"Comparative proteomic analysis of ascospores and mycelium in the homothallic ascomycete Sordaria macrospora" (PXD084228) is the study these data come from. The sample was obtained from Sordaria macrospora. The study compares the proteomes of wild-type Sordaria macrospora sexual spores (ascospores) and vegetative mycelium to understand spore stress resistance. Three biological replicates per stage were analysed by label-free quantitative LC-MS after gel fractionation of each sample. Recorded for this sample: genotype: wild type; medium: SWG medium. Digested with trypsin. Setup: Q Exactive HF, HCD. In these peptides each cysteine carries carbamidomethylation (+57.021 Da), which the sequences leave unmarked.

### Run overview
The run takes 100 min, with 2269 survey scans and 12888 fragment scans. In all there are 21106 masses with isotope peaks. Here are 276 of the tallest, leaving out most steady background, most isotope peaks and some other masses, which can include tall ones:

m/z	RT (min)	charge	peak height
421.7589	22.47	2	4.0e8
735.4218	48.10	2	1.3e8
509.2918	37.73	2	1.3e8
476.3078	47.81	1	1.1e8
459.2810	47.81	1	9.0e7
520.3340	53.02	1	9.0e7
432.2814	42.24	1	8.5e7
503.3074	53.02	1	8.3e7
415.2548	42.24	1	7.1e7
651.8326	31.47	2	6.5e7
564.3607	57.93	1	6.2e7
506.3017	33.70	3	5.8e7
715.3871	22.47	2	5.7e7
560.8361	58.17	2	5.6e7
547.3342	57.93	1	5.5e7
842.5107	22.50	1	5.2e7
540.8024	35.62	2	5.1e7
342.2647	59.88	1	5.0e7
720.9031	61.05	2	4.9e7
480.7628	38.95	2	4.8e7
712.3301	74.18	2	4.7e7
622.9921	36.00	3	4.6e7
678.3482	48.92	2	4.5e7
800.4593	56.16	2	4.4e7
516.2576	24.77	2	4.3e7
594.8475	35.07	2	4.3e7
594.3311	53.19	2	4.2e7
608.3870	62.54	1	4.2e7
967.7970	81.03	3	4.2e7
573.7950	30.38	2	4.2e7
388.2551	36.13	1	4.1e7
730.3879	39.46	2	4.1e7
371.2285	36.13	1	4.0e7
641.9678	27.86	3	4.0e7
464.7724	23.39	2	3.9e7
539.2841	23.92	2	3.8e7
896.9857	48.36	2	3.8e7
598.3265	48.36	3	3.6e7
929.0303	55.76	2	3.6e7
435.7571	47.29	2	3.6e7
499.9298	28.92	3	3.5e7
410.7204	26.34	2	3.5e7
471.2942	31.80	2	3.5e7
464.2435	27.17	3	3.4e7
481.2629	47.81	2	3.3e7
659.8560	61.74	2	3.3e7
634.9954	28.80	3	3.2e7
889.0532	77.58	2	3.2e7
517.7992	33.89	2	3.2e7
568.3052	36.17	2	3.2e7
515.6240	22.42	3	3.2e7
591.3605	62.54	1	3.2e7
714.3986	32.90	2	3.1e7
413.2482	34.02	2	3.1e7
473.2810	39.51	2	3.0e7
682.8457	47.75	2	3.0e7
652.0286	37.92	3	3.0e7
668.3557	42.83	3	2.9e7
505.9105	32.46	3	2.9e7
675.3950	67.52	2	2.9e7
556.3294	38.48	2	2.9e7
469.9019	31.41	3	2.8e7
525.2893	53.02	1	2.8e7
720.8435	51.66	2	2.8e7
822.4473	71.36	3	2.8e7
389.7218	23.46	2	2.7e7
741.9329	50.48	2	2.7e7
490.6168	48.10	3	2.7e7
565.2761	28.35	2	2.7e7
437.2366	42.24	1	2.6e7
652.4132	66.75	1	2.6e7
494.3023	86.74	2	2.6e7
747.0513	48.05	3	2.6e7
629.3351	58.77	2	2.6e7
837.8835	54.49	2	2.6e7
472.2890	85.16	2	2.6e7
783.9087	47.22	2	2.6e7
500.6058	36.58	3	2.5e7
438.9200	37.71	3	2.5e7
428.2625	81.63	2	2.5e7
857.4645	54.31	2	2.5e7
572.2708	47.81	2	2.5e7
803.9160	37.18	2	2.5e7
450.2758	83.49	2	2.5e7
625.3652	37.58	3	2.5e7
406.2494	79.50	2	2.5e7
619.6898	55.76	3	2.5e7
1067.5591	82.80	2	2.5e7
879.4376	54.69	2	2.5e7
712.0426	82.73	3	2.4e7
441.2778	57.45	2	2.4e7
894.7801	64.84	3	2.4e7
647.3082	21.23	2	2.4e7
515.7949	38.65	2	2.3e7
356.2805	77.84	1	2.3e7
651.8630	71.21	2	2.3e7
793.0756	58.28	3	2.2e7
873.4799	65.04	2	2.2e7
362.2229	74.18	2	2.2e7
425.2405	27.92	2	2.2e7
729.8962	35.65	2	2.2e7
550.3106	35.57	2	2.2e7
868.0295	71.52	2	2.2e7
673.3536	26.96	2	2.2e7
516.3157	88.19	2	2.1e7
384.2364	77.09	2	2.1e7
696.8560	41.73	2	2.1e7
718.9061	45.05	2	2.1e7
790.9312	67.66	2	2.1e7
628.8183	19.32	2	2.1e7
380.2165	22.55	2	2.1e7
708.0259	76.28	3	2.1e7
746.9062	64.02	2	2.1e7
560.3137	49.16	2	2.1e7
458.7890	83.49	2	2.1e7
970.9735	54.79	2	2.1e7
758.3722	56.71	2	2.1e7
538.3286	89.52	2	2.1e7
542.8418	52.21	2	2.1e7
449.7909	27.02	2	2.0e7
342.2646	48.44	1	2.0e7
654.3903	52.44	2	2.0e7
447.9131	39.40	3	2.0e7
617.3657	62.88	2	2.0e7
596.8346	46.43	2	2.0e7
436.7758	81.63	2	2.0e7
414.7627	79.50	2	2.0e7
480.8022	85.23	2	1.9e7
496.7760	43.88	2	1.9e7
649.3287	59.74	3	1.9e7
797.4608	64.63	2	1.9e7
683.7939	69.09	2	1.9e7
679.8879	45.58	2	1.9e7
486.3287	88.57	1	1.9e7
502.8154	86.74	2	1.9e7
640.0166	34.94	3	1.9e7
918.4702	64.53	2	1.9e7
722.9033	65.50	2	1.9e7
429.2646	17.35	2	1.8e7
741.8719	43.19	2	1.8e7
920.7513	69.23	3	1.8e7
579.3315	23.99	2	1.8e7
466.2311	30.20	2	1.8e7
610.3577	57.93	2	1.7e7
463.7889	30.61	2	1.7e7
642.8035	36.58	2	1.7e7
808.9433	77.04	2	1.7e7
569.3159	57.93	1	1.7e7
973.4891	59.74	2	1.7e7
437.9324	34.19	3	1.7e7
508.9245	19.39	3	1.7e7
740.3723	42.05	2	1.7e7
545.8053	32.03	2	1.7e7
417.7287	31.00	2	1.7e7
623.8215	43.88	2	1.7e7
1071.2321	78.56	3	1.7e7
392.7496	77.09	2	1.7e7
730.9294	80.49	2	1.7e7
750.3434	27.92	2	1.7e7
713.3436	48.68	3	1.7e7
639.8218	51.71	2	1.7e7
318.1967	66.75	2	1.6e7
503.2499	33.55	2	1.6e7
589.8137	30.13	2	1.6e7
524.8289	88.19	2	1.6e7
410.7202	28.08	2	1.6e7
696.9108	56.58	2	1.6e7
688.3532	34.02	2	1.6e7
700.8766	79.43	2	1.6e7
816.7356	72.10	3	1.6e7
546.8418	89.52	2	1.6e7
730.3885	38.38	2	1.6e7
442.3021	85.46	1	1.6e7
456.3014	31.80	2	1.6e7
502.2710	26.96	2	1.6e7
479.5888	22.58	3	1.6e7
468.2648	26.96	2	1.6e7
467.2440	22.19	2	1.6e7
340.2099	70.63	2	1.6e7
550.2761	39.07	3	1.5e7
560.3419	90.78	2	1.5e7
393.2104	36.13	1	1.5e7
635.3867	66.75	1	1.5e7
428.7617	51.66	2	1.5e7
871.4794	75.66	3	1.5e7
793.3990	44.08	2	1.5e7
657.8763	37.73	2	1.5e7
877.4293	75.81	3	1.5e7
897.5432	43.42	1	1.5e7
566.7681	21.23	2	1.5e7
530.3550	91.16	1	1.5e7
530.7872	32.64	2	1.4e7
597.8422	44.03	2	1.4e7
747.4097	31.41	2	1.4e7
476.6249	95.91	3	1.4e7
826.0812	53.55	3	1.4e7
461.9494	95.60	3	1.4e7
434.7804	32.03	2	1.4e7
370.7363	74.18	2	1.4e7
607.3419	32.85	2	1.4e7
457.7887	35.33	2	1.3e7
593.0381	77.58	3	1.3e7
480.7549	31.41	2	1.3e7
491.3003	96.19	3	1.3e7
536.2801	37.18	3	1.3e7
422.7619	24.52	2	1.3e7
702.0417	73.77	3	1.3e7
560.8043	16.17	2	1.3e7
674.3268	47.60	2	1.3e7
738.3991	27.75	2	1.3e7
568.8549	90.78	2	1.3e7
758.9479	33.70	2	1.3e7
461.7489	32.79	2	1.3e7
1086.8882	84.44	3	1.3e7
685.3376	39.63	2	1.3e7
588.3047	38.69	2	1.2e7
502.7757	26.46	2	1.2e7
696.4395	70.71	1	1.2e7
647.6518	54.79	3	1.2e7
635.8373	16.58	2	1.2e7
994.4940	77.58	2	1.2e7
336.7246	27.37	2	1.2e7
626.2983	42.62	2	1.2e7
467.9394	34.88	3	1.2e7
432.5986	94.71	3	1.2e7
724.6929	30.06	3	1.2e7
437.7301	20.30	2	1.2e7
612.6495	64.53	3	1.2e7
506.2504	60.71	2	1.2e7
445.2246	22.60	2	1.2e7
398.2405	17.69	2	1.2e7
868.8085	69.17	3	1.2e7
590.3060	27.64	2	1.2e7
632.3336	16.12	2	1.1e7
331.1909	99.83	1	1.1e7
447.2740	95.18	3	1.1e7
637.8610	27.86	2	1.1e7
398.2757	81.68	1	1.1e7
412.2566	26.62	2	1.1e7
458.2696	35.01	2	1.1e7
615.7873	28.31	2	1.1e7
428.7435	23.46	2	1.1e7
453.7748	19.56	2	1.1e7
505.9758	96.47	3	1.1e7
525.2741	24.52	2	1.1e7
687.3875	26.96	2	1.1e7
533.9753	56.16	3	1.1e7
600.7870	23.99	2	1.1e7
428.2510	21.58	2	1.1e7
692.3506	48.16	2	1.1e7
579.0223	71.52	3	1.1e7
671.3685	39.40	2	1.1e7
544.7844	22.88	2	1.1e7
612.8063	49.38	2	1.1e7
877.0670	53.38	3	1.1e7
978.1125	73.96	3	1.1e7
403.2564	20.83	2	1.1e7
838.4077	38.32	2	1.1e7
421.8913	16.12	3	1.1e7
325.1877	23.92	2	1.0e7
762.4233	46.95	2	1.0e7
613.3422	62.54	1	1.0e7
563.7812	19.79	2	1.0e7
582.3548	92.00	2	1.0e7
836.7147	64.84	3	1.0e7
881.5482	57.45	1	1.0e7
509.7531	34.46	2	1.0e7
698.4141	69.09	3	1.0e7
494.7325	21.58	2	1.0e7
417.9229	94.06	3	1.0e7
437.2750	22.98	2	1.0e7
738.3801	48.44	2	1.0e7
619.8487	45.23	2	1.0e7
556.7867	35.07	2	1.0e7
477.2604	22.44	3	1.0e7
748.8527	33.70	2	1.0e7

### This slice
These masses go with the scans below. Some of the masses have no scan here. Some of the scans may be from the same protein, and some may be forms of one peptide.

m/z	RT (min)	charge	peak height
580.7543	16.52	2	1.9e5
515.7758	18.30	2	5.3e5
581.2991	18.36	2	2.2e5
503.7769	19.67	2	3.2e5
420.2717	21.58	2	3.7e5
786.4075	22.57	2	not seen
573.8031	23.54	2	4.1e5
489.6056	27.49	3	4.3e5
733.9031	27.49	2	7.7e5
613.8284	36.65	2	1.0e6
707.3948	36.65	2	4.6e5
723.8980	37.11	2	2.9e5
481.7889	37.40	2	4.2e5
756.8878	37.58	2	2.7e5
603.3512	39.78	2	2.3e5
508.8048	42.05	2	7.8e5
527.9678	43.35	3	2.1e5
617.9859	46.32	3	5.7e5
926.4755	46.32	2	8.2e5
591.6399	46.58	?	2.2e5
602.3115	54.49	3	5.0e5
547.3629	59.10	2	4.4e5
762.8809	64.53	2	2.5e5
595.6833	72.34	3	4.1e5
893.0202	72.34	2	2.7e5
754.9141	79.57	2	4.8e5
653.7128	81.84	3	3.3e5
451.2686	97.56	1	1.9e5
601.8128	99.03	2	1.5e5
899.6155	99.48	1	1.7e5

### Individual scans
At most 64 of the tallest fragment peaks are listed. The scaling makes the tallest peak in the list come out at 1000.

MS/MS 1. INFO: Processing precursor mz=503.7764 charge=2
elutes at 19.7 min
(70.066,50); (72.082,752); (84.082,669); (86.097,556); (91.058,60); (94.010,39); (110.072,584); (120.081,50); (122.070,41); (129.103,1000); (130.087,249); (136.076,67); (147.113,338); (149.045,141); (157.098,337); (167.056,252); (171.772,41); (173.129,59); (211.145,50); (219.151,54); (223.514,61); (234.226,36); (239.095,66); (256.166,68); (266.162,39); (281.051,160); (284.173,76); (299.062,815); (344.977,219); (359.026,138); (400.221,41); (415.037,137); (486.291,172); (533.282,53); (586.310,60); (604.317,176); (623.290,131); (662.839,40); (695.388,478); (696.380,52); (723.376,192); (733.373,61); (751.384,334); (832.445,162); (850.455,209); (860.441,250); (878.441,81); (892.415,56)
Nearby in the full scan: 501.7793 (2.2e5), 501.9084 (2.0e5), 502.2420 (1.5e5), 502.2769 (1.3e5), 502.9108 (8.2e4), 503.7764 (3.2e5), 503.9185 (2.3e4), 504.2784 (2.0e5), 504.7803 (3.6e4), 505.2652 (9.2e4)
Proposed peptides:
- KLADTGHHK: favoured
Protein: Uncharacterized protein (SMACR_00210, A0A8S9A3X9), if the peptide is right
Ions assigned:
129.103 → y1-H2O+
84.082 → immonium K-NH3
110.072 → immonium H
86.097 → immonium L/I
695.388 → a7+
147.113 → y1+
860.441 → b8+
130.087 → y1-NH3+
723.376 → b7+
832.445 → a8+
878.441 → y8+
284.173 → y2+
586.310 → b6+
266.162 → y2-H2O+

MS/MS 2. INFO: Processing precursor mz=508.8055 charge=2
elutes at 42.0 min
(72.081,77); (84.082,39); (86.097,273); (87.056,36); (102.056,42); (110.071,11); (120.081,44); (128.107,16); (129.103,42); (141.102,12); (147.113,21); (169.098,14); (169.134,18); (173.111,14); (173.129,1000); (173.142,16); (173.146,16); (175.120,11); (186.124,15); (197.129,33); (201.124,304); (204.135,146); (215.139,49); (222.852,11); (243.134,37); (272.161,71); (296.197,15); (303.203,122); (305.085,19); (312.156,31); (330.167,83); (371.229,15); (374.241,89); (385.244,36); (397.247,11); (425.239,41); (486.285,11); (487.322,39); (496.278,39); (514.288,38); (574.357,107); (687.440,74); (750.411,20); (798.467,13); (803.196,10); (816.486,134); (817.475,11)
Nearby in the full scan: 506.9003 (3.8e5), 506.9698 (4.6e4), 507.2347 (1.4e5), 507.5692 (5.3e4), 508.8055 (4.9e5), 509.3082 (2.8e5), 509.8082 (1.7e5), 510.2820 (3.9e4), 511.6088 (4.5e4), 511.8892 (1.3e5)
Proposed peptides:
- SLELSLAVGK: secure
Protein: NAD-dependent epimerase/dehydratase domain-containing protein (SMACR_05176, A0A8S8ZSL4)
Ions assigned:
173.129 → a2+
201.124 → b2+
86.097 → immonium L/I
204.135 → y2+
816.486 → y8+
303.203 → y3+
574.357 → y6+
374.241 → y4+
330.167 → b3+
72.081 → immonium V
687.440 → y7+
272.161 → internal-SLA
215.139 → internal-LE-CO
129.103 → y1-H2O+
102.056 → immonium E
425.239 → b4-H2O+
84.082 → immonium K-NH3
487.322 → y5+
243.134 → internal-LE
385.244 → internal-LSLA
312.156 → b3-H2O+
147.113 → y1+
371.229 → internal-SLAV
186.124 → y2-H2O+
798.467 → y8-H2O+

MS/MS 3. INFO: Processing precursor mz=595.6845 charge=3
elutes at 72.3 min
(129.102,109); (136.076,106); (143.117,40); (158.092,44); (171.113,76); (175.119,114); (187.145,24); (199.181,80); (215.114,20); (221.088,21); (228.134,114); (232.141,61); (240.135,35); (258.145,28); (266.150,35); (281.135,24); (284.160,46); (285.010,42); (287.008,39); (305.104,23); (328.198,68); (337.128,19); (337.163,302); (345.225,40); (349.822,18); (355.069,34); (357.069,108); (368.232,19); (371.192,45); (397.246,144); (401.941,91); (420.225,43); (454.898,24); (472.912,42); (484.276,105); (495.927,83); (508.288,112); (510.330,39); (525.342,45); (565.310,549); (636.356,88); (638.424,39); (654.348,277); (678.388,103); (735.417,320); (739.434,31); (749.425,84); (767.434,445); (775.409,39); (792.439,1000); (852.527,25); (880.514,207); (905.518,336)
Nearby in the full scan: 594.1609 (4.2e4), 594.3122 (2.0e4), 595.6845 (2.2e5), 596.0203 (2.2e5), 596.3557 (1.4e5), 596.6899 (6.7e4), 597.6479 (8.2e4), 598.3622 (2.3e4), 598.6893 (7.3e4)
Proposed peptides:
- (ac)-AEKPSVLIIGGLGYIGR: secure
Protein: NAD-dependent epimerase/dehydratase domain-containing protein (SMACR_05176, A0A8S8ZSL4)
Ions assigned:
792.439 → y8+
565.310 → y5+
767.434 → b7+
905.518 → y9+
735.417 → y7+
654.348 → b6+
880.514 → b8+
397.246 → internal-PSVL
175.119 → y1+
228.134 → internal-IGG
508.288 → y4+
136.076 → immonium Y
678.388 → y6+
749.425 → b7-H2O+
171.113 → internal-IG
328.198 → y3-NH3+
232.141 → y2+
284.160 → internal-PSV
371.192 → b3+
158.092 → y1-NH3+
345.225 → y3+
143.117 → internal-IG-CO
775.409 → y8-NH3+
510.330 → internal-PSVLI
240.135 → internal-EK-H2O
266.150 → internal-PSV-H2O
739.434 → a7+
258.145 → internal-EK
215.114 → y2-NH3+

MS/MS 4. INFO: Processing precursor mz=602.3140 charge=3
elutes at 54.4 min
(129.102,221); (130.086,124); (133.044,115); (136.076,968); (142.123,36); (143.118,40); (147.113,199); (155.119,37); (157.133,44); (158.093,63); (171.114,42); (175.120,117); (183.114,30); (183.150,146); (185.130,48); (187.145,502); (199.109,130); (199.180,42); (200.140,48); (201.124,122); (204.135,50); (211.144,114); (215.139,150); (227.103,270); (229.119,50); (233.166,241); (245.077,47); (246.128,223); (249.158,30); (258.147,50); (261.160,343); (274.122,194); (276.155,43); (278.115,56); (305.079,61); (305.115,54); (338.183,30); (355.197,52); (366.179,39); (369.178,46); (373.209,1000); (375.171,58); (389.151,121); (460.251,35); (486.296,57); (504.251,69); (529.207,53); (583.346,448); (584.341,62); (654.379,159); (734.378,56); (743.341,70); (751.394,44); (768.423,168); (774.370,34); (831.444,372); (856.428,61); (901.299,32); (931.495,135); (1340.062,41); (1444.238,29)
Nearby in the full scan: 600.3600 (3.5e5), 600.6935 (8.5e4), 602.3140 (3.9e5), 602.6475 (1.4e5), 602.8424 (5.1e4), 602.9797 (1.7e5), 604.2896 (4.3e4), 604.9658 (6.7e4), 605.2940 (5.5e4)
Proposed peptides:
- TICLDGTLYNAPLPEK: secure
Protein: S-adenosyl-L-methionine-dependent methyltransferase (SMACR_09840, A0A8S8Z961)
Ions assigned:
373.209 → y3+
136.076 → immonium Y
187.145 → a2+
583.346 → y5+
227.103 → internal-PE
246.128 → internal-IC-CO
129.102 → y1-H2O+
147.113 → y1+
274.122 → internal-IC
768.423 → y7+
654.379 → y6+
215.139 → b2+
183.150 → internal-PL-CO
931.495 → y8+
199.109 → internal-PE-CO
130.086 → y1-NH3+
201.124 → internal-LD-CO
389.151 → internal-CLD
133.044 → immonium C(cam)
211.144 → internal-PL
743.341 → b7-H2O+
856.428 → b8-H2O+
375.171 → b3+
486.296 → y4+
278.115 → internal-YN
355.197 → y3-H2O+
258.147 → y2-H2O+
229.119 → internal-LD
751.394 → y7-NH3+
276.155 → y2+

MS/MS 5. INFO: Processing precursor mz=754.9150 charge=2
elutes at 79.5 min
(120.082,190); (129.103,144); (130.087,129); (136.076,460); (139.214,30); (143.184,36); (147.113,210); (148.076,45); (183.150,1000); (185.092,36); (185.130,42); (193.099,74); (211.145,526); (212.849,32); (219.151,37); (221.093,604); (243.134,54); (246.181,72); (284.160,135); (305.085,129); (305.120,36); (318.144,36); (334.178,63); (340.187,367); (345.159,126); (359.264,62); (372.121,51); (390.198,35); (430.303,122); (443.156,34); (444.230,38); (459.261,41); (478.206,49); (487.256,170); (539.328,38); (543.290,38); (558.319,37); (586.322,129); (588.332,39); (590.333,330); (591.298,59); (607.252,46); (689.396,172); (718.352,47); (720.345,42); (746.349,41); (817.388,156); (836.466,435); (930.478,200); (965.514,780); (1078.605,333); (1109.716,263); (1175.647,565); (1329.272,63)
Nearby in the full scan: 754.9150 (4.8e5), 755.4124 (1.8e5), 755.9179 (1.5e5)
Proposed peptides:
- YGLPLEFVCALVK: secure
Protein: V-type proton ATPase subunit C (SMACR_08457, A0A8S8ZI23)
Ions assigned:
183.150 → internal-LP-CO
965.514 → y8+
221.093 → b2+
1175.647 → y10+
211.145 → internal-LP
136.076 → immonium Y
836.466 → y7+
340.187 → internal-PLE
1078.605 → y9+
590.333 → y5+
147.113 → y1+
120.082 → immonium F
689.396 → y6+
487.256 → internal-PLEF
129.103 → y1-H2O+
586.322 → internal-PLEFV
130.087 → y1-NH3+
345.159 → internal-CAL
430.303 → y4+
193.099 → a2+
246.181 → y2+
334.178 → b3+
359.264 → y3+
243.134 → internal-LE
185.130 → internal-AL
588.332 → y10++
444.230 → internal-VCAL

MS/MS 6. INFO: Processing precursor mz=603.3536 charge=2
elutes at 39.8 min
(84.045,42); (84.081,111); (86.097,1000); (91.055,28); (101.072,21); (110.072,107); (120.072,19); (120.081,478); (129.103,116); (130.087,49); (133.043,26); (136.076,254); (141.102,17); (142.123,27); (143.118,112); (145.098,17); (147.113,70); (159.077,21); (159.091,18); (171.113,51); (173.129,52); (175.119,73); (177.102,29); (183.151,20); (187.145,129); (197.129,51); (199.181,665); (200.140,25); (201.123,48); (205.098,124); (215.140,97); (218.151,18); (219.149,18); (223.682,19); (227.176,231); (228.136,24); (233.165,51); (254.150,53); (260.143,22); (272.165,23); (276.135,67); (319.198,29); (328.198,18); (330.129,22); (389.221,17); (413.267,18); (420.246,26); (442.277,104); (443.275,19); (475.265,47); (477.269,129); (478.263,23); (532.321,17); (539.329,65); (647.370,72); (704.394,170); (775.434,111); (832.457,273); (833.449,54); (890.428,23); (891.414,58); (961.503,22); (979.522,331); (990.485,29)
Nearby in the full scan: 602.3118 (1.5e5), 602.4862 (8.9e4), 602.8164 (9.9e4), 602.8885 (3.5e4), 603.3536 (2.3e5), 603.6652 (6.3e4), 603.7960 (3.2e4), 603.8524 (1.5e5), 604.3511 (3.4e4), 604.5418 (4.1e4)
Proposed peptides:
- LIFGAGGIGTTAK: secure
Protein: NADP-dependent oxidoreductase domain-containing protein (SMACR_01143, A0A8S8ZTS8)
Ions assigned:
86.097 → immonium L/I
199.181 → a2+
120.081 → immonium F
979.522 → y11+
832.457 → y10+
227.176 → b2+
704.394 → y8+
477.269 → y5+
205.098 → internal-FG
129.103 → y1-H2O+
143.118 → internal-GI-CO
84.081 → immonium K-NH3
775.434 → y9+
647.370 → y7+
147.113 → y1+
276.135 → internal-FGA
171.113 → internal-GI
130.087 → y1-NH3+
201.123 → y2-NH3+
319.198 → y3+
177.102 → internal-FG-CO
420.246 → y4+
200.140 → y2-H2O+
228.136 → internal-GGI
961.503 → y11-H2O+
159.077 → internal-GT
218.151 → y2+
389.221 → internal-IFGA

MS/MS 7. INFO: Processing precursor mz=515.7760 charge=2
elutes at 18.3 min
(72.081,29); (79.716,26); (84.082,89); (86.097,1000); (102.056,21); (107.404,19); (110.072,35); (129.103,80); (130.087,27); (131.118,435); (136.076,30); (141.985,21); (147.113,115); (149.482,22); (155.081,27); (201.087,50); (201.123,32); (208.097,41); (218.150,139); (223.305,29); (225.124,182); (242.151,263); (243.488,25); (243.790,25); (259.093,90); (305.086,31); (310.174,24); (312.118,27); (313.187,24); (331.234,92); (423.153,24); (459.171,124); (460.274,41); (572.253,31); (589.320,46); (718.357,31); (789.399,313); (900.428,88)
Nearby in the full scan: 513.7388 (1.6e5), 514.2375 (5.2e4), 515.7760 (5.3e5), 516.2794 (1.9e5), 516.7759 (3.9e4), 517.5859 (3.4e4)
Proposed peptides:
- LQAEEELAK: secure
Protein: NAD-dependent epimerase/dehydratase domain-containing protein (SMACR_05176, A0A8S8ZSL4)
Ions assigned:
86.097 → immonium L/I
789.399 → y7+
242.151 → b2+
225.124 → b2-NH3+
218.150 → y2+
459.171 → internal-AEEE
147.113 → y1+
331.234 → y3+
259.093 → internal-EE
84.082 → immonium K-NH3
900.428 → y8-NH3+
129.103 → y1-H2O+
201.087 → internal-AE
589.320 → y5+
460.274 → y4+
201.123 → y2-NH3+
718.357 → y6+
130.087 → y1-NH3+
313.187 → b3+
102.056 → immonium E

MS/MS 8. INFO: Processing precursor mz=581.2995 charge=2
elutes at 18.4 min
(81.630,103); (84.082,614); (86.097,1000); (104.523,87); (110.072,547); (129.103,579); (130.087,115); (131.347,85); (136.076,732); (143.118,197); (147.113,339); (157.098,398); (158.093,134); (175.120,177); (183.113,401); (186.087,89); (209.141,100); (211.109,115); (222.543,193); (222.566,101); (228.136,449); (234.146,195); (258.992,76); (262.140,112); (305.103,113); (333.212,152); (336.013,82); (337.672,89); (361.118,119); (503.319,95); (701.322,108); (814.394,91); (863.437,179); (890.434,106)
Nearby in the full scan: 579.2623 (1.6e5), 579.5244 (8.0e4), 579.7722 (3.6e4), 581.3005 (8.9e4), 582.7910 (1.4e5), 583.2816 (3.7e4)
Proposed peptides:
- LNAACEAVVSK: probable
Protein: V-type proton ATPase subunit C (SMACR_08457, A0A8S8ZI23)
Ions assigned:
86.097 → immonium L/I
84.082 → immonium K-NH3
129.103 → y1-H2O+
228.136 → b2+
147.113 → y1+
234.146 → y2+
863.437 → y8+
333.212 → y3+
361.118 → internal-ACE
211.109 → b2-NH3+
130.087 → y1-NH3+
503.319 → y5+

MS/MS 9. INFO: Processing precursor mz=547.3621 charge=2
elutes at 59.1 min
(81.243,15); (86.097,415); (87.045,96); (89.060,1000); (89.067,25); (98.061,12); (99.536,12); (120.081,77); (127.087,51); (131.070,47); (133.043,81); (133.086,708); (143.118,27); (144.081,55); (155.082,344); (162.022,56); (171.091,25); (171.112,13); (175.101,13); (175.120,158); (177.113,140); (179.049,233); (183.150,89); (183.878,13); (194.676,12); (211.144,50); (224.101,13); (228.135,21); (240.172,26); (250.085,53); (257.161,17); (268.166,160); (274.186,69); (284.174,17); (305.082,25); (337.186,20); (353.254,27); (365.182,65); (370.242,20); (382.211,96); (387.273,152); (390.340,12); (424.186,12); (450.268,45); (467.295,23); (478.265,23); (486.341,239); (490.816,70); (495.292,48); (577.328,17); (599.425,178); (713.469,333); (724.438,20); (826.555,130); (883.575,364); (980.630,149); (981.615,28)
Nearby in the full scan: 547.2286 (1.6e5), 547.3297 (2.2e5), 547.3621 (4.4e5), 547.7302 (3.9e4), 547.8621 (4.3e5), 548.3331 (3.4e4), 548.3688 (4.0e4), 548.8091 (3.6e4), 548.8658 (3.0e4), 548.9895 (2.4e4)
Proposed peptides:
- IPGLNLVIVR: secure
Protein: NAD-dependent epimerase/dehydratase domain-containing protein (SMACR_05176, A0A8S8ZSL4)
Ions assigned:
86.097 → immonium L/I
883.575 → y8+
155.082 → internal-PG
713.469 → y6+
486.341 → y4+
599.425 → y5+
268.166 → b3+
175.120 → y1+
387.273 → y3+
980.630 → y9+
826.555 → y7+
382.211 → internal-PGLN
183.150 → a2+
490.816 → y9++
274.186 → y2+
127.087 → internal-PG-CO
211.144 → b2+
495.292 → b5+
143.118 → internal-GL-CO
240.172 → a3+
478.265 → b5-NH3+
228.135 → internal-LN
370.242 → y3-NH3+
257.161 → y2-NH3+
171.112 → internal-GL

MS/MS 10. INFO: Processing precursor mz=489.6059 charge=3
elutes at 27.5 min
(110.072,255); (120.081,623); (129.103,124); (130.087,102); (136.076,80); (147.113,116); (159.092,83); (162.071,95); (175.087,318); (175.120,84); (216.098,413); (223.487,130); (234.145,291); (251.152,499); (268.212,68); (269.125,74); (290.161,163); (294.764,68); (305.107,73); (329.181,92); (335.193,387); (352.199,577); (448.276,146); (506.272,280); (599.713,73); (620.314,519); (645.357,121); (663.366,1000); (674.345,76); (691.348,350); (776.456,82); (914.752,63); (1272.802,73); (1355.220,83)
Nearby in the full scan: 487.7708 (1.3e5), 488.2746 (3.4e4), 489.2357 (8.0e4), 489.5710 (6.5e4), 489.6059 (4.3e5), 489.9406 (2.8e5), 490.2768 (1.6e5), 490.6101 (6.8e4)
Proposed peptides:
- HLTPGNALSQITSK: secure
Protein: 3-ketoacyl-CoA thiolase (SMACR_07268, A0A8S8ZS70)
Ions assigned:
663.366 → y6+
352.199 → b3+
620.314 → b6+
251.152 → b2+
216.098 → internal-SQ
335.193 → y3+
691.348 → b7+
234.145 → y2+
506.272 → b5+
110.072 → immonium H
448.276 → y4+
129.103 → y1-H2O+
645.357 → y6-H2O+
147.113 → y1+
130.087 → y1-NH3+
329.181 → internal-LSQ
159.092 → y3-H2O++
776.456 → y7+
269.125 → internal-PGN

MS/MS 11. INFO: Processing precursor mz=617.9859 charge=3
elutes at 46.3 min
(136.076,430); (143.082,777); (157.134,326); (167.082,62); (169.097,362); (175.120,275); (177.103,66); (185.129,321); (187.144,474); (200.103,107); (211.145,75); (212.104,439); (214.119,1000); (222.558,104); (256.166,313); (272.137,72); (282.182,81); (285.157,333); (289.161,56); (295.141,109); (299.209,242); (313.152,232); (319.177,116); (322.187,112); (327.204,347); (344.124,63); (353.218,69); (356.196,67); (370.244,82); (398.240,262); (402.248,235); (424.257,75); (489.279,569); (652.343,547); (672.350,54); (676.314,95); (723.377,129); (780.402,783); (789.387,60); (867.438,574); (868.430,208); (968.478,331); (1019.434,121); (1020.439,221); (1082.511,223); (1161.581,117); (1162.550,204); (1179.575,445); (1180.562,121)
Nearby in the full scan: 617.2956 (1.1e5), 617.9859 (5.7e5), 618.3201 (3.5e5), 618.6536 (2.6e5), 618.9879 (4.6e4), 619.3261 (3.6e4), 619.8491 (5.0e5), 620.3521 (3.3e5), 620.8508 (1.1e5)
Proposed peptides:
- AAALAAGFPNTSGAYSLNR: secure
Protein: 3-ketoacyl-CoA thiolase (SMACR_07268, A0A8S8ZS70)
Ions assigned:
214.119 → b3+
780.402 → y7+
143.082 → b2+
867.438 → y8+
489.279 → y4+
652.343 → y5+
1179.575 → y11+
212.104 → internal-PN
136.076 → immonium Y
327.204 → b4+
968.478 → y9+
157.134 → internal-AL-CO
185.129 → internal-AL
256.166 → internal-AAL
175.120 → y1+
398.240 → b5+
299.209 → a4+
402.248 → y3+
313.152 → internal-PNT
1082.511 → y10+
1162.550 → y11-NH3+
723.377 → y6+
1161.581 → y11-H2O+
295.141 → internal-PNT-H2O
200.103 → internal-AAG
370.244 → a5+
272.137 → y2-NH3+
289.161 → y2+

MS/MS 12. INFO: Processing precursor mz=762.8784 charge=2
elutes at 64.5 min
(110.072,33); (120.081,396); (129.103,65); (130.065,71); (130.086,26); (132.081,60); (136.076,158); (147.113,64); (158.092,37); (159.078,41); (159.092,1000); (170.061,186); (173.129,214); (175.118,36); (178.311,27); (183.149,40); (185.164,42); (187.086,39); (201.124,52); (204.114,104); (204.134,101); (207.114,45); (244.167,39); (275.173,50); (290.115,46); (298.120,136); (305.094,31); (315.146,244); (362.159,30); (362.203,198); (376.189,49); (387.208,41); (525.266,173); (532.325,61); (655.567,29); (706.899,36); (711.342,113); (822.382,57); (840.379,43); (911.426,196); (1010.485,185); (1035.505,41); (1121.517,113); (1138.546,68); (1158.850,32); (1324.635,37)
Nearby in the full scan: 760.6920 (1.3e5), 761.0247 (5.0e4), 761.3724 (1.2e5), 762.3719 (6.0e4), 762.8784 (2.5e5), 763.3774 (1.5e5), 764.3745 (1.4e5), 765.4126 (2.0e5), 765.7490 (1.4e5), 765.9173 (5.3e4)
Proposed peptides:
- SLWQVAEWYSAGK: secure
Protein: NAD-dependent epimerase/dehydratase domain-containing protein (SMACR_05176, A0A8S8ZSL4)
Ions assigned:
159.092 → immonium W
315.146 → internal-WQ
173.129 → a2+
362.203 → y4+
911.426 → y8+
1010.485 → y9+
525.266 → y5+
136.076 → immonium Y
711.342 → y6+
1121.517 → y10-NH3+
204.134 → y2+
1138.546 → y10+
129.103 → y1-H2O+
147.113 → y1+
822.382 → y7-H2O+
201.124 → b2+
275.173 → y3+
840.379 → y7+
159.078 → internal-SA
387.208 → b3+
1324.635 → y11+
130.086 → y1-NH3+

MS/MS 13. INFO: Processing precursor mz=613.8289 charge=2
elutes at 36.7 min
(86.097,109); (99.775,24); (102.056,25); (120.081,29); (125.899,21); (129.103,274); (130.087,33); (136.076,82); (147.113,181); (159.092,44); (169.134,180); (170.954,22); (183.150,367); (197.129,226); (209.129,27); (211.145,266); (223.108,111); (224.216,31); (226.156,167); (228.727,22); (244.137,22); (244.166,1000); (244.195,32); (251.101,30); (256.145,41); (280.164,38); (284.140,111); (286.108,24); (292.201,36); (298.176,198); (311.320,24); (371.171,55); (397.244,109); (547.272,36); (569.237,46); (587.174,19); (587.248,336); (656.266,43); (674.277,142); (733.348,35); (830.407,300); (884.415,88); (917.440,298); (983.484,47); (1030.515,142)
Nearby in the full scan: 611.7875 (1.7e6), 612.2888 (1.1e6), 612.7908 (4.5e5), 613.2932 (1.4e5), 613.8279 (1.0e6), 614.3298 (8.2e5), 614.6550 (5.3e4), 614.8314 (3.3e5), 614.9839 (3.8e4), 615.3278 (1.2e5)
Proposed peptides:
- VPLSPWSTDPK: secure
Protein: S-adenosyl-L-methionine-dependent methyltransferase (SMACR_09840, A0A8S8Z961)
Ions assigned:
244.166 → y2+
183.150 → internal-PL-CO
587.248 → internal-PWSTD
830.407 → y7+
917.440 → y8+
129.103 → y1-H2O+
211.145 → internal-PL
197.129 → b2+
298.176 → internal-PLS
147.113 → y1+
169.134 → a2+
226.156 → y2-H2O+
1030.515 → y9+
284.140 → internal-PW
86.097 → immonium L/I
397.244 → b4+
371.171 → internal-SPW
983.484 → b9+
159.092 → immonium W
256.145 → internal-PW-CO
280.164 → internal-PLS-H2O
547.272 → y5+
292.201 → b3-H2O+
733.348 → y6+
130.087 → y1-NH3+

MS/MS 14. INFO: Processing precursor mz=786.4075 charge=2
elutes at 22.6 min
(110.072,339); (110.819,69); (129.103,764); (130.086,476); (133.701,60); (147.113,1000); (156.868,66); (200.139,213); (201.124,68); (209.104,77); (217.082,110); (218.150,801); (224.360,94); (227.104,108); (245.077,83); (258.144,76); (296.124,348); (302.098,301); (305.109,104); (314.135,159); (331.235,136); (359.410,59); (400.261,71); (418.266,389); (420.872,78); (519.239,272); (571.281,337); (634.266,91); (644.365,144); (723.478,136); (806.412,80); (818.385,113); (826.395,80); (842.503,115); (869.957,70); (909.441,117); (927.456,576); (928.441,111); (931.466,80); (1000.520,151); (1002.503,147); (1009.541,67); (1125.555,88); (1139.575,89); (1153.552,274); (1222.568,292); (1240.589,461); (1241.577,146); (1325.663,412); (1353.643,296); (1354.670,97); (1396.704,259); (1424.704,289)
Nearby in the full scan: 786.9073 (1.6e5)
Proposed peptides:
- DEGIRPGTTPESLAK picked at isotope +1: secure
Protein: 3-ketoacyl-CoA thiolase (SMACR_07268, A0A8S8ZS70)
Ions assigned:
147.113 → y1+
218.150 → y2+
129.103 → y1-H2O+
927.456 → b9+
130.086 → y1-NH3+
1240.589 → b12+
418.266 → y4+
296.124 → internal-PES-H2O
571.281 → b5+
302.098 → b3+
1222.568 → b12-H2O+
1424.704 → b14+
1153.552 → b11+
1396.704 → a14+
200.139 → y2-H2O+
314.135 → internal-PES
1000.520 → y10+
644.365 → y6+
331.235 → y3+
909.441 → b9-H2O+
217.082 → a2+
227.104 → internal-PE
1125.555 → a11+
245.077 → b2+
826.395 → b8+
400.261 → y4-H2O+
201.124 → y2-NH3+

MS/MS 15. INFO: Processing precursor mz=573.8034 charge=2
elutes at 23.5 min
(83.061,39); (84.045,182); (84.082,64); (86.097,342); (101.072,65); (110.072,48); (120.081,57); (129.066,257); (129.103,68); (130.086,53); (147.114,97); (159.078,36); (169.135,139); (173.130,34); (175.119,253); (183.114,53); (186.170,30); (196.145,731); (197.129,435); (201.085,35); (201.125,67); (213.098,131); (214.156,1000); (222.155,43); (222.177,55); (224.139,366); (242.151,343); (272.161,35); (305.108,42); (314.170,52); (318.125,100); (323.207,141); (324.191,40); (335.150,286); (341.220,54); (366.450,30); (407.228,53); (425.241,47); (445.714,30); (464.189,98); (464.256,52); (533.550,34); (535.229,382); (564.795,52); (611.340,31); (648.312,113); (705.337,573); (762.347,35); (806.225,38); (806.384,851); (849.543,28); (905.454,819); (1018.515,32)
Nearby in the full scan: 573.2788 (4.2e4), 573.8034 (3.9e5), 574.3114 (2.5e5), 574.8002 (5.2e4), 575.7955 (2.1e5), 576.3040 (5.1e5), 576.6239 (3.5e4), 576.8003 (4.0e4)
Proposed peptides:
- QIVTGLAECR: secure
Protein: 3-ketoacyl-CoA thiolase (SMACR_07268, A0A8S8ZS70)
Ions assigned:
214.156 → a2+
806.384 → y7+
905.454 → y8+
705.337 → y6+
535.229 → y4+
224.139 → b2-H2O+
242.151 → b2+
86.097 → immonium L/I
335.150 → y2+
175.119 → y1+
84.045 → immonium E-H2O
323.207 → b3-H2O+
648.312 → y5+
318.125 → y2-NH3+
464.189 → y3+
201.125 → internal-VT
101.072 → a1+
341.220 → b3+
183.114 → internal-VT-H2O
564.795 → precursor-H2O++
314.170 → internal-LAE
425.241 → b4-NH3+
324.191 → b3-NH3+
159.078 → internal-TG
201.085 → internal-AE
272.161 → internal-TGL
173.130 → internal-VT-CO

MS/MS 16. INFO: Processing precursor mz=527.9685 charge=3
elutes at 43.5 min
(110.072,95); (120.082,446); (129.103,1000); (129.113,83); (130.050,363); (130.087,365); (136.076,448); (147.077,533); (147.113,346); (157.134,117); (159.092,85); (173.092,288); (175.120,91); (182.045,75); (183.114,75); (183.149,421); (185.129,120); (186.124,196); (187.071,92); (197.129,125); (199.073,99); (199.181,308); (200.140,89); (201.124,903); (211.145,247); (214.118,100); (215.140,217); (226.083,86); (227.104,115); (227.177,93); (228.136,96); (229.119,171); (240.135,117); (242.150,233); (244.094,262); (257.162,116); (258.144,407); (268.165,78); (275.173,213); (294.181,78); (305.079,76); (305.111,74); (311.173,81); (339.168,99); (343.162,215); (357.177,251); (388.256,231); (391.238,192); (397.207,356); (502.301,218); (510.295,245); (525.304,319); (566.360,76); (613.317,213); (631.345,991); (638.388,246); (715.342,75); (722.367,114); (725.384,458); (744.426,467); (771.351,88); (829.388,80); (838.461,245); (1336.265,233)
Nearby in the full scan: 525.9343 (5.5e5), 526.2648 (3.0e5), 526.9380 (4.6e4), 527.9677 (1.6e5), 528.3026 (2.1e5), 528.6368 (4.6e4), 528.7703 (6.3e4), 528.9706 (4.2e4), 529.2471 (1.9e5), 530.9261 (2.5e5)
Proposed peptides:
- AEKPLGELIENLQK: secure
Protein: V-type proton ATPase subunit C (SMACR_08457, A0A8S8ZI23)
Ions assigned:
129.103 → y1-H2O+
631.345 → y5+
744.426 → y6+
725.384 → b7+
258.144 → y2-NH3+
130.087 → y1-NH3+
397.207 → internal-PLGE
147.113 → y1+
173.092 → a2+
357.177 → internal-IEN
838.461 → b8+
510.295 → internal-PLGEL
388.256 → y3+
502.301 → y4+
275.173 → y2+
257.162 → y2-H2O+
339.168 → internal-IEN-H2O
311.173 → b3-H2O+
268.165 → internal-PLG

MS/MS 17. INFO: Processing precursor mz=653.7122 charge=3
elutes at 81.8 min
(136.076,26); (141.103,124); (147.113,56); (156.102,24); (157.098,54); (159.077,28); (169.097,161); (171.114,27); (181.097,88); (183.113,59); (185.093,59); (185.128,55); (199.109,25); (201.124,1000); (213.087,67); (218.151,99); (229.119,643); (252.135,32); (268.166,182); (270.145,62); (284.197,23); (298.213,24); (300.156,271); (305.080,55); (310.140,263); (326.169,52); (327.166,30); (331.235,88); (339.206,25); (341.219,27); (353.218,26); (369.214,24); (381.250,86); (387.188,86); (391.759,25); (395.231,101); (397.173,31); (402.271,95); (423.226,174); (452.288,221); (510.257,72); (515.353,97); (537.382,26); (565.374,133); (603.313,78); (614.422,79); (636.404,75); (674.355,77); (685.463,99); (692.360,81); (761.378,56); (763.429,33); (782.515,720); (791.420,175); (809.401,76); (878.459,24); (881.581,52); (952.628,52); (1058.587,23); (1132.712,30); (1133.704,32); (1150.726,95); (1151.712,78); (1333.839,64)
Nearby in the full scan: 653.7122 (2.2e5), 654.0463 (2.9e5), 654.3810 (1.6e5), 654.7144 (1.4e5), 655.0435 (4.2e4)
Proposed peptides:
- DLASPPDLPTAVPAVLALAK: secure
Protein: Deoxyhypusine hydroxylase (LIA1, A0A8S9A426)
Ions assigned:
201.124 → a2+
782.515 → y8+
229.119 → b2+
300.156 → b3+
310.140 → internal-PPD
452.288 → internal-PAVLA
268.166 → internal-AVP
423.226 → internal-PPDL
169.097 → internal-PA
565.374 → internal-PAVLAL
141.103 → internal-PA-CO
218.151 → y2+
685.463 → y7+
515.353 → y5+
402.271 → y4+
1150.726 → y12+
181.097 → internal-PT-H2O
331.235 → y3+
387.188 → b4+
381.250 → internal-PAVL
614.422 → y6+
809.401 → b8+
213.087 → internal-PD
270.145 → internal-PTA
185.093 → internal-SP
147.113 → y1+
185.128 → internal-LA
157.098 → internal-SP-CO
952.628 → y10+
326.169 → internal-PDL
881.581 → y9+
252.135 → internal-PTA-H2O
1133.704 → y12-NH3+
397.173 → internal-SPPD
1132.712 → y12-H2O+
159.077 → internal-AS
171.114 → internal-AV
199.109 → internal-PT
391.759 → y8++
369.214 → internal-LASP
298.213 → internal-LAL
284.197 → internal-AVL

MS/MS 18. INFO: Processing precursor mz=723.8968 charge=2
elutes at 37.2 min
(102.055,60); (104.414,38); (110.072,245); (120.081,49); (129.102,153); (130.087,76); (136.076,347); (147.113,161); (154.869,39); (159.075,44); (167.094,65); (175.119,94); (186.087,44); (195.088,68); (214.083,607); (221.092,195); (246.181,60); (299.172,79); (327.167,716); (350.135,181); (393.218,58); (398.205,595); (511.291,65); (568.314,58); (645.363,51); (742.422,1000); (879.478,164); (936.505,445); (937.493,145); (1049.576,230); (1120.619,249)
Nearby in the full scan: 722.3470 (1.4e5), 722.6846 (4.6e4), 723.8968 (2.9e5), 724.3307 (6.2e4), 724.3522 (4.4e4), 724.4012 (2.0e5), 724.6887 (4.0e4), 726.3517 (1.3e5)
Proposed peptides:
- (fo)-GGAIALGHPLGATGAR: probable
Protein: 3-ketoacyl-CoA thiolase (SMACR_07268, A0A8S8ZS70)
Ions assigned:
742.422 → y8+
327.167 → b4+
214.083 → b3+
398.205 → b5+
936.505 → y10+
1120.619 → y12+
110.072 → immonium H
1049.576 → y11+
879.478 → y9+
175.119 → y1+
299.172 → a4+
195.088 → internal-GH
167.094 → internal-GH-CO
511.291 → b6+
568.314 → b7+
645.363 → y7+
159.075 → internal-TG
186.087 → a3+

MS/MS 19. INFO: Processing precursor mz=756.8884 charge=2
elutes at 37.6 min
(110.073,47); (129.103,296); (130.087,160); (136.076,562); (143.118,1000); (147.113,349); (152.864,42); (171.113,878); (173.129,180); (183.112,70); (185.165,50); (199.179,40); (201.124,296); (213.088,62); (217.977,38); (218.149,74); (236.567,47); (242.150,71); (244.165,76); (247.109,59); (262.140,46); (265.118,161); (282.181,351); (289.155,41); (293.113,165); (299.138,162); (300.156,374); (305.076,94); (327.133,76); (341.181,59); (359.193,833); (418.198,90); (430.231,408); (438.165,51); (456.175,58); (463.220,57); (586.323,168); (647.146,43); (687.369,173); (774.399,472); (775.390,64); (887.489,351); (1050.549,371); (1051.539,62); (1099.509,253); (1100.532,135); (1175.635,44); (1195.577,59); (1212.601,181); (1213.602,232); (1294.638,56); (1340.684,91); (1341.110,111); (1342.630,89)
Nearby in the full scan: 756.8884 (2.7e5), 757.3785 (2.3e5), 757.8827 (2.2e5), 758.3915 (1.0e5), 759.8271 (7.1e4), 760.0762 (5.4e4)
Proposed peptides:
- AVEYYLSTGVAPDK: secure
Protein: chitinase (SMACR_06074, A0A8S8ZG41)
Ions assigned:
143.118 → a2+
171.113 → b2+
359.193 → y3+
136.076 → immonium Y
774.399 → y8+
430.231 → y4+
300.156 → b3+
1050.549 → y10+
887.489 → y9+
147.113 → y1+
129.103 → y1-H2O+
201.124 → internal-LS
1213.602 → y11+
173.129 → internal-LS-CO
687.369 → y7+
586.323 → y6+
293.113 → internal-EY
299.138 → internal-YY-CO
265.118 → internal-EY-CO
130.087 → y1-NH3+
327.133 → internal-YY
183.112 → internal-LS-H2O
213.088 → internal-PD
341.181 → y3-H2O+
456.175 → internal-EYY
463.220 → b4+
438.165 → internal-EYY-H2O
262.140 → y2+

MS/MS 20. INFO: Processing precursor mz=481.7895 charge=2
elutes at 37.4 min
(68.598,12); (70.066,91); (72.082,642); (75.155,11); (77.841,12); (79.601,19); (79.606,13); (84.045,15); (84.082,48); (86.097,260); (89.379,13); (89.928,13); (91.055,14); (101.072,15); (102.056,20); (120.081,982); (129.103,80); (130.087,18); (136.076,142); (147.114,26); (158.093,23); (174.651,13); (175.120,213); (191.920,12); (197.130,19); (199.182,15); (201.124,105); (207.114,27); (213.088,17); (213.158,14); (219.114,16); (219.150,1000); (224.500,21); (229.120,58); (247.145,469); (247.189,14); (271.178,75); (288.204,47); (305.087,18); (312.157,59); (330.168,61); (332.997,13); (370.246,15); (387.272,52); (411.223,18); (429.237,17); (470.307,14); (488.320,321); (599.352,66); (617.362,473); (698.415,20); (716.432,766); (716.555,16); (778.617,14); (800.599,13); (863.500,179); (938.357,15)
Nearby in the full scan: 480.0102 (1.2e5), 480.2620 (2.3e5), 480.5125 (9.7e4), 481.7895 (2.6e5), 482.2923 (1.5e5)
Proposed peptides:
- VFVETVLR: secure
Protein: V-type proton ATPase subunit C (SMACR_08457, A0A8S8ZI23)
Ions assigned:
219.150 → a2+
120.081 → immonium F
716.432 → y6+
72.082 → immonium V
617.362 → y5+
247.145 → b2+
488.320 → y4+
86.097 → immonium L/I
175.120 → y1+
863.500 → y7+
201.124 → internal-TV
271.178 → y2-NH3+
599.352 → y5-H2O+
330.168 → internal-VET
312.157 → internal-VET-H2O
229.120 → internal-VE
387.272 → y3+
288.204 → y2+
158.093 → y1-NH3+
102.056 → immonium E
698.415 → y6-H2O+
429.237 → internal-VETV
84.045 → immonium E-H2O
370.246 → y3-NH3+
470.307 → y4-H2O+
213.158 → internal-VL

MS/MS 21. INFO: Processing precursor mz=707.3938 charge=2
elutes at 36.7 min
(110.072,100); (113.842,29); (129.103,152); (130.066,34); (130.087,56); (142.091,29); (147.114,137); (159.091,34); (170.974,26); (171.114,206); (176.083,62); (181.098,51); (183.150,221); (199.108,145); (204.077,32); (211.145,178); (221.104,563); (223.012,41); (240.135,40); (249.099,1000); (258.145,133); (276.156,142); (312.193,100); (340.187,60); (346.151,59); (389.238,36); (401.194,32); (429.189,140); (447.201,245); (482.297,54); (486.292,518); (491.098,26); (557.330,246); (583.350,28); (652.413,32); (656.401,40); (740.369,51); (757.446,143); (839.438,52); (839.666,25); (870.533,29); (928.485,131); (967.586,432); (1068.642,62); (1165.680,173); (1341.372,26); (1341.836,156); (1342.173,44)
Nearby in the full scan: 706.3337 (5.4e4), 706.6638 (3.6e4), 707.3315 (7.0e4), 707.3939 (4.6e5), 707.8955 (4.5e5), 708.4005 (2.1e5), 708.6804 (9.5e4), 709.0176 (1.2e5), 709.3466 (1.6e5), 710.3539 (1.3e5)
Proposed peptides:
- (pyro)-QHPTPLTVAPIEK: secure
Protein: Oxysterol-binding protein (SMACR_04218, A0A8S8ZQZ7)
Ions assigned:
249.099 → b2+
221.104 → a2+
486.292 → y4+
967.586 → y9+
557.330 → y5+
447.201 → b4+
183.150 → internal-PL-CO
171.114 → internal-VA
211.145 → internal-PL
1165.680 → y11+
129.103 → y1-H2O+
199.108 → internal-PT
757.446 → y7+
276.156 → y2+
429.189 → b4-H2O+
147.114 → y1+
258.145 → y2-H2O+
928.485 → b9+
312.193 → internal-TPL
110.072 → immonium H
1068.642 → y10+
340.187 → internal-PIE
346.151 → b3+
130.087 → y1-NH3+
482.297 → internal-PLTVA
839.438 → b8-H2O+
181.098 → internal-PT-H2O
740.369 → b7-H2O+
656.401 → y6+
389.238 → y3+
870.533 → y8+
583.350 → y11++

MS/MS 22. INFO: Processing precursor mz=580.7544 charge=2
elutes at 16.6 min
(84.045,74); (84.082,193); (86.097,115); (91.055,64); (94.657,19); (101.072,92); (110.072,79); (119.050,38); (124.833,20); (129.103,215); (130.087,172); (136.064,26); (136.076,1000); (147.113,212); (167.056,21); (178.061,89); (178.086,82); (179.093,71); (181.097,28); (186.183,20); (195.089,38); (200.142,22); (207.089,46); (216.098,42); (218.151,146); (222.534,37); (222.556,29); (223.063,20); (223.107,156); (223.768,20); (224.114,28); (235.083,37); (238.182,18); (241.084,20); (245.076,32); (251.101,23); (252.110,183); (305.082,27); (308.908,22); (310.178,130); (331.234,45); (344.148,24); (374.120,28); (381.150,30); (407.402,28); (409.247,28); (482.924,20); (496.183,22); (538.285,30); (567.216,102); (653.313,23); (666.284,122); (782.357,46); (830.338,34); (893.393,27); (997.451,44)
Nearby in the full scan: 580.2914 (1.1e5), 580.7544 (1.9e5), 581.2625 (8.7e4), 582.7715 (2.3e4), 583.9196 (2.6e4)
Proposed peptides:
- YSQEDEVYK: probable
Protein: NAD-dependent epimerase/dehydratase domain-containing protein (SMACR_05176, A0A8S8ZSL4)
Ions assigned:
136.076 → immonium Y
129.103 → y1-H2O+
147.113 → y1+
84.082 → immonium K-NH3
130.087 → y1-NH3+
223.107 → a2+
310.178 → y2+
101.072 → immonium Q
84.045 → immonium E-H2O
782.357 → y6+
997.451 → y8+
216.098 → internal-SQ
245.076 → internal-ED
538.285 → y4+
374.120 → internal-EDE
409.247 → y3+
893.393 → y7-NH3+
344.148 → internal-DEV
653.313 → y5+
251.101 → b2+

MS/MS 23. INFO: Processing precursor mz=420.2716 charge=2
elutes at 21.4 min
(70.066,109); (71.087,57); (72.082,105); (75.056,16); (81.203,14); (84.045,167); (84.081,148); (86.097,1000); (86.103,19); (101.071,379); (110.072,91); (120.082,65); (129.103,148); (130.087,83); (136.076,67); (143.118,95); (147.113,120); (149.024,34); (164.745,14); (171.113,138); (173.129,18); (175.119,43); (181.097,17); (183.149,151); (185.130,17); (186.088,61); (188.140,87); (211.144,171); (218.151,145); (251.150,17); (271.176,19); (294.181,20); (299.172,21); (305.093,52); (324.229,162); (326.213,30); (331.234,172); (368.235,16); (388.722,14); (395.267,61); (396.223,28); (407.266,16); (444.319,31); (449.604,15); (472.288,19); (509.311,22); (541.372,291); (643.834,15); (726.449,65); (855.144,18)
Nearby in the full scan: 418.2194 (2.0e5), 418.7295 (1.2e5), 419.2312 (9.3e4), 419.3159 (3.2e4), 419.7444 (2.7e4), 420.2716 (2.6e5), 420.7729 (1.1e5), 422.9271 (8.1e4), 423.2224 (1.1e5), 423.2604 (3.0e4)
Proposed peptides:
- LGQPILAK: secure
Protein: 3-ketoacyl-CoA thiolase (SMACR_07268, A0A8S8ZS70)
Ions assigned:
86.097 → immonium L/I
101.071 → immonium Q
541.372 → y5+
331.234 → y3+
211.144 → internal-PI
84.045 → immonium Q-NH3
324.229 → internal-PIL
183.149 → internal-PI-CO
129.103 → y1-H2O+
84.081 → immonium K-NH3
218.151 → y2+
171.113 → b2+
147.113 → y1+
70.066 → immonium P
143.118 → a2+
130.087 → y1-NH3+
726.449 → y7+
395.267 → internal-PILA
186.088 → internal-GQ
444.319 → y4+
396.223 → b4+
509.311 → b5+
299.172 → b3+
271.176 → a3+
185.130 → internal-LA

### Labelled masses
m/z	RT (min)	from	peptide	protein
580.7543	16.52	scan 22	YSQEDEVYK	NAD-dependent epimerase/dehydratase domain-containing protein (A0A8S8ZSL4)
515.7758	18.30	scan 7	LQAEEELAK	NAD-dependent epimerase/dehydratase domain-containing protein (A0A8S8ZSL4)
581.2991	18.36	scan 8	LNAACEAVVSK	V-type proton ATPase subunit C (A0A8S8ZI23)
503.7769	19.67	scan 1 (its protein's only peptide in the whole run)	KLADTGHHK (uncertain)	Uncharacterized protein (A0A8S9A3X9), if the peptide is right (rests on one peptide)
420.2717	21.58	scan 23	LGQPILAK	3-ketoacyl-CoA thiolase (A0A8S8ZS70)
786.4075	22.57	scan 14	DEGIRPGTTPESLAK picked at isotope +1	3-ketoacyl-CoA thiolase (A0A8S8ZS70)
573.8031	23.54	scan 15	QIVTGLAECR	3-ketoacyl-CoA thiolase (A0A8S8ZS70)
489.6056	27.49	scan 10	HLTPGNALSQITSK	3-ketoacyl-CoA thiolase (A0A8S8ZS70)
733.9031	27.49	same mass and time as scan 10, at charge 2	HLTPGNALSQITSK	3-ketoacyl-CoA thiolase (A0A8S8ZS70)
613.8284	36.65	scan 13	VPLSPWSTDPK	S-adenosyl-L-methionine-dependent methyltransferase (A0A8S8Z961)
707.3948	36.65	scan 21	(pyro)-QHPTPLTVAPIEK	Oxysterol-binding protein (A0A8S8ZQZ7)
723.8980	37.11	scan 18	(fo)-GGAIALGHPLGATGAR	3-ketoacyl-CoA thiolase (A0A8S8ZS70)
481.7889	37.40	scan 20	VFVETVLR	V-type proton ATPase subunit C (A0A8S8ZI23)
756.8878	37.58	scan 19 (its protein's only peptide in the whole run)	AVEYYLSTGVAPDK	chitinase (A0A8S8ZG41) (rests on one peptide)
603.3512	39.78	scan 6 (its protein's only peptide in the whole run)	LIFGAGGIGTTAK	NADP-dependent oxidoreductase domain-containing protein (A0A8S8ZTS8) (rests on one peptide)
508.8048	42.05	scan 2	SLELSLAVGK	NAD-dependent epimerase/dehydratase domain-containing protein (A0A8S8ZSL4)
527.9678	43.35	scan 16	AEKPLGELIENLQK	V-type proton ATPase subunit C (A0A8S8ZI23)
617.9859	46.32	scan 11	AAALAAGFPNTSGAYSLNR	3-ketoacyl-CoA thiolase (A0A8S8ZS70)
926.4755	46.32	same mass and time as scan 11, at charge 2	AAALAAGFPNTSGAYSLNR	3-ketoacyl-CoA thiolase (A0A8S8ZS70)
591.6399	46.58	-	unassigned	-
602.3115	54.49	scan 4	TICLDGTLYNAPLPEK	S-adenosyl-L-methionine-dependent methyltransferase (A0A8S8Z961)
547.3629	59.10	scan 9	IPGLNLVIVR	NAD-dependent epimerase/dehydratase domain-containing protein (A0A8S8ZSL4)
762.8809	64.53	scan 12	SLWQVAEWYSAGK	NAD-dependent epimerase/dehydratase domain-containing protein (A0A8S8ZSL4)
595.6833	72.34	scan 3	(ac)-AEKPSVLIIGGLGYIGR	NAD-dependent epimerase/dehydratase domain-containing protein (A0A8S8ZSL4)
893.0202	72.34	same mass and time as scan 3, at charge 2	(ac)-AEKPSVLIIGGLGYIGR	NAD-dependent epimerase/dehydratase domain-containing protein (A0A8S8ZSL4)
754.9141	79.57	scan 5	YGLPLEFVCALVK	V-type proton ATPase subunit C (A0A8S8ZI23)
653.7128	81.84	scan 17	DLASPPDLPTAVPAVLALAK	LIA1
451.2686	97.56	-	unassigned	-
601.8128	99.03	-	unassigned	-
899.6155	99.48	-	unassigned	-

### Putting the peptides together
- Scans 2, 3, 7, 9, 12 and 22: 6 peptides of NAD-dependent epimerase/dehydratase domain-containing protein (SMACR_05176, A0A8S8ZSL4). These scans cover residues 2-18, 94-102, 105-114, 157-175 and 226-238 of its 375 residues.
- Scans 4 and 13: 2 peptides of S-adenosyl-L-methionine-dependent methyltransferase (SMACR_09840, A0A8S8Z961). These scans cover residues 65-80 and 264-274 of its 342 residues.
- Scans 5, 8, 16 and 20: 4 peptides of V-type proton ATPase subunit C (SMACR_08457, A0A8S8ZI23). These scans cover residues 62-72, 115-128 and 303-323 of its 391 residues.
- Scans 10, 11, 14, 15, 18 and 23: 6 peptides of 3-ketoacyl-CoA thiolase (SMACR_07268, A0A8S8ZS70). These scans cover residues 12-25, 94-112, 237-251, 289-296 and 363-388 of its 415 residues.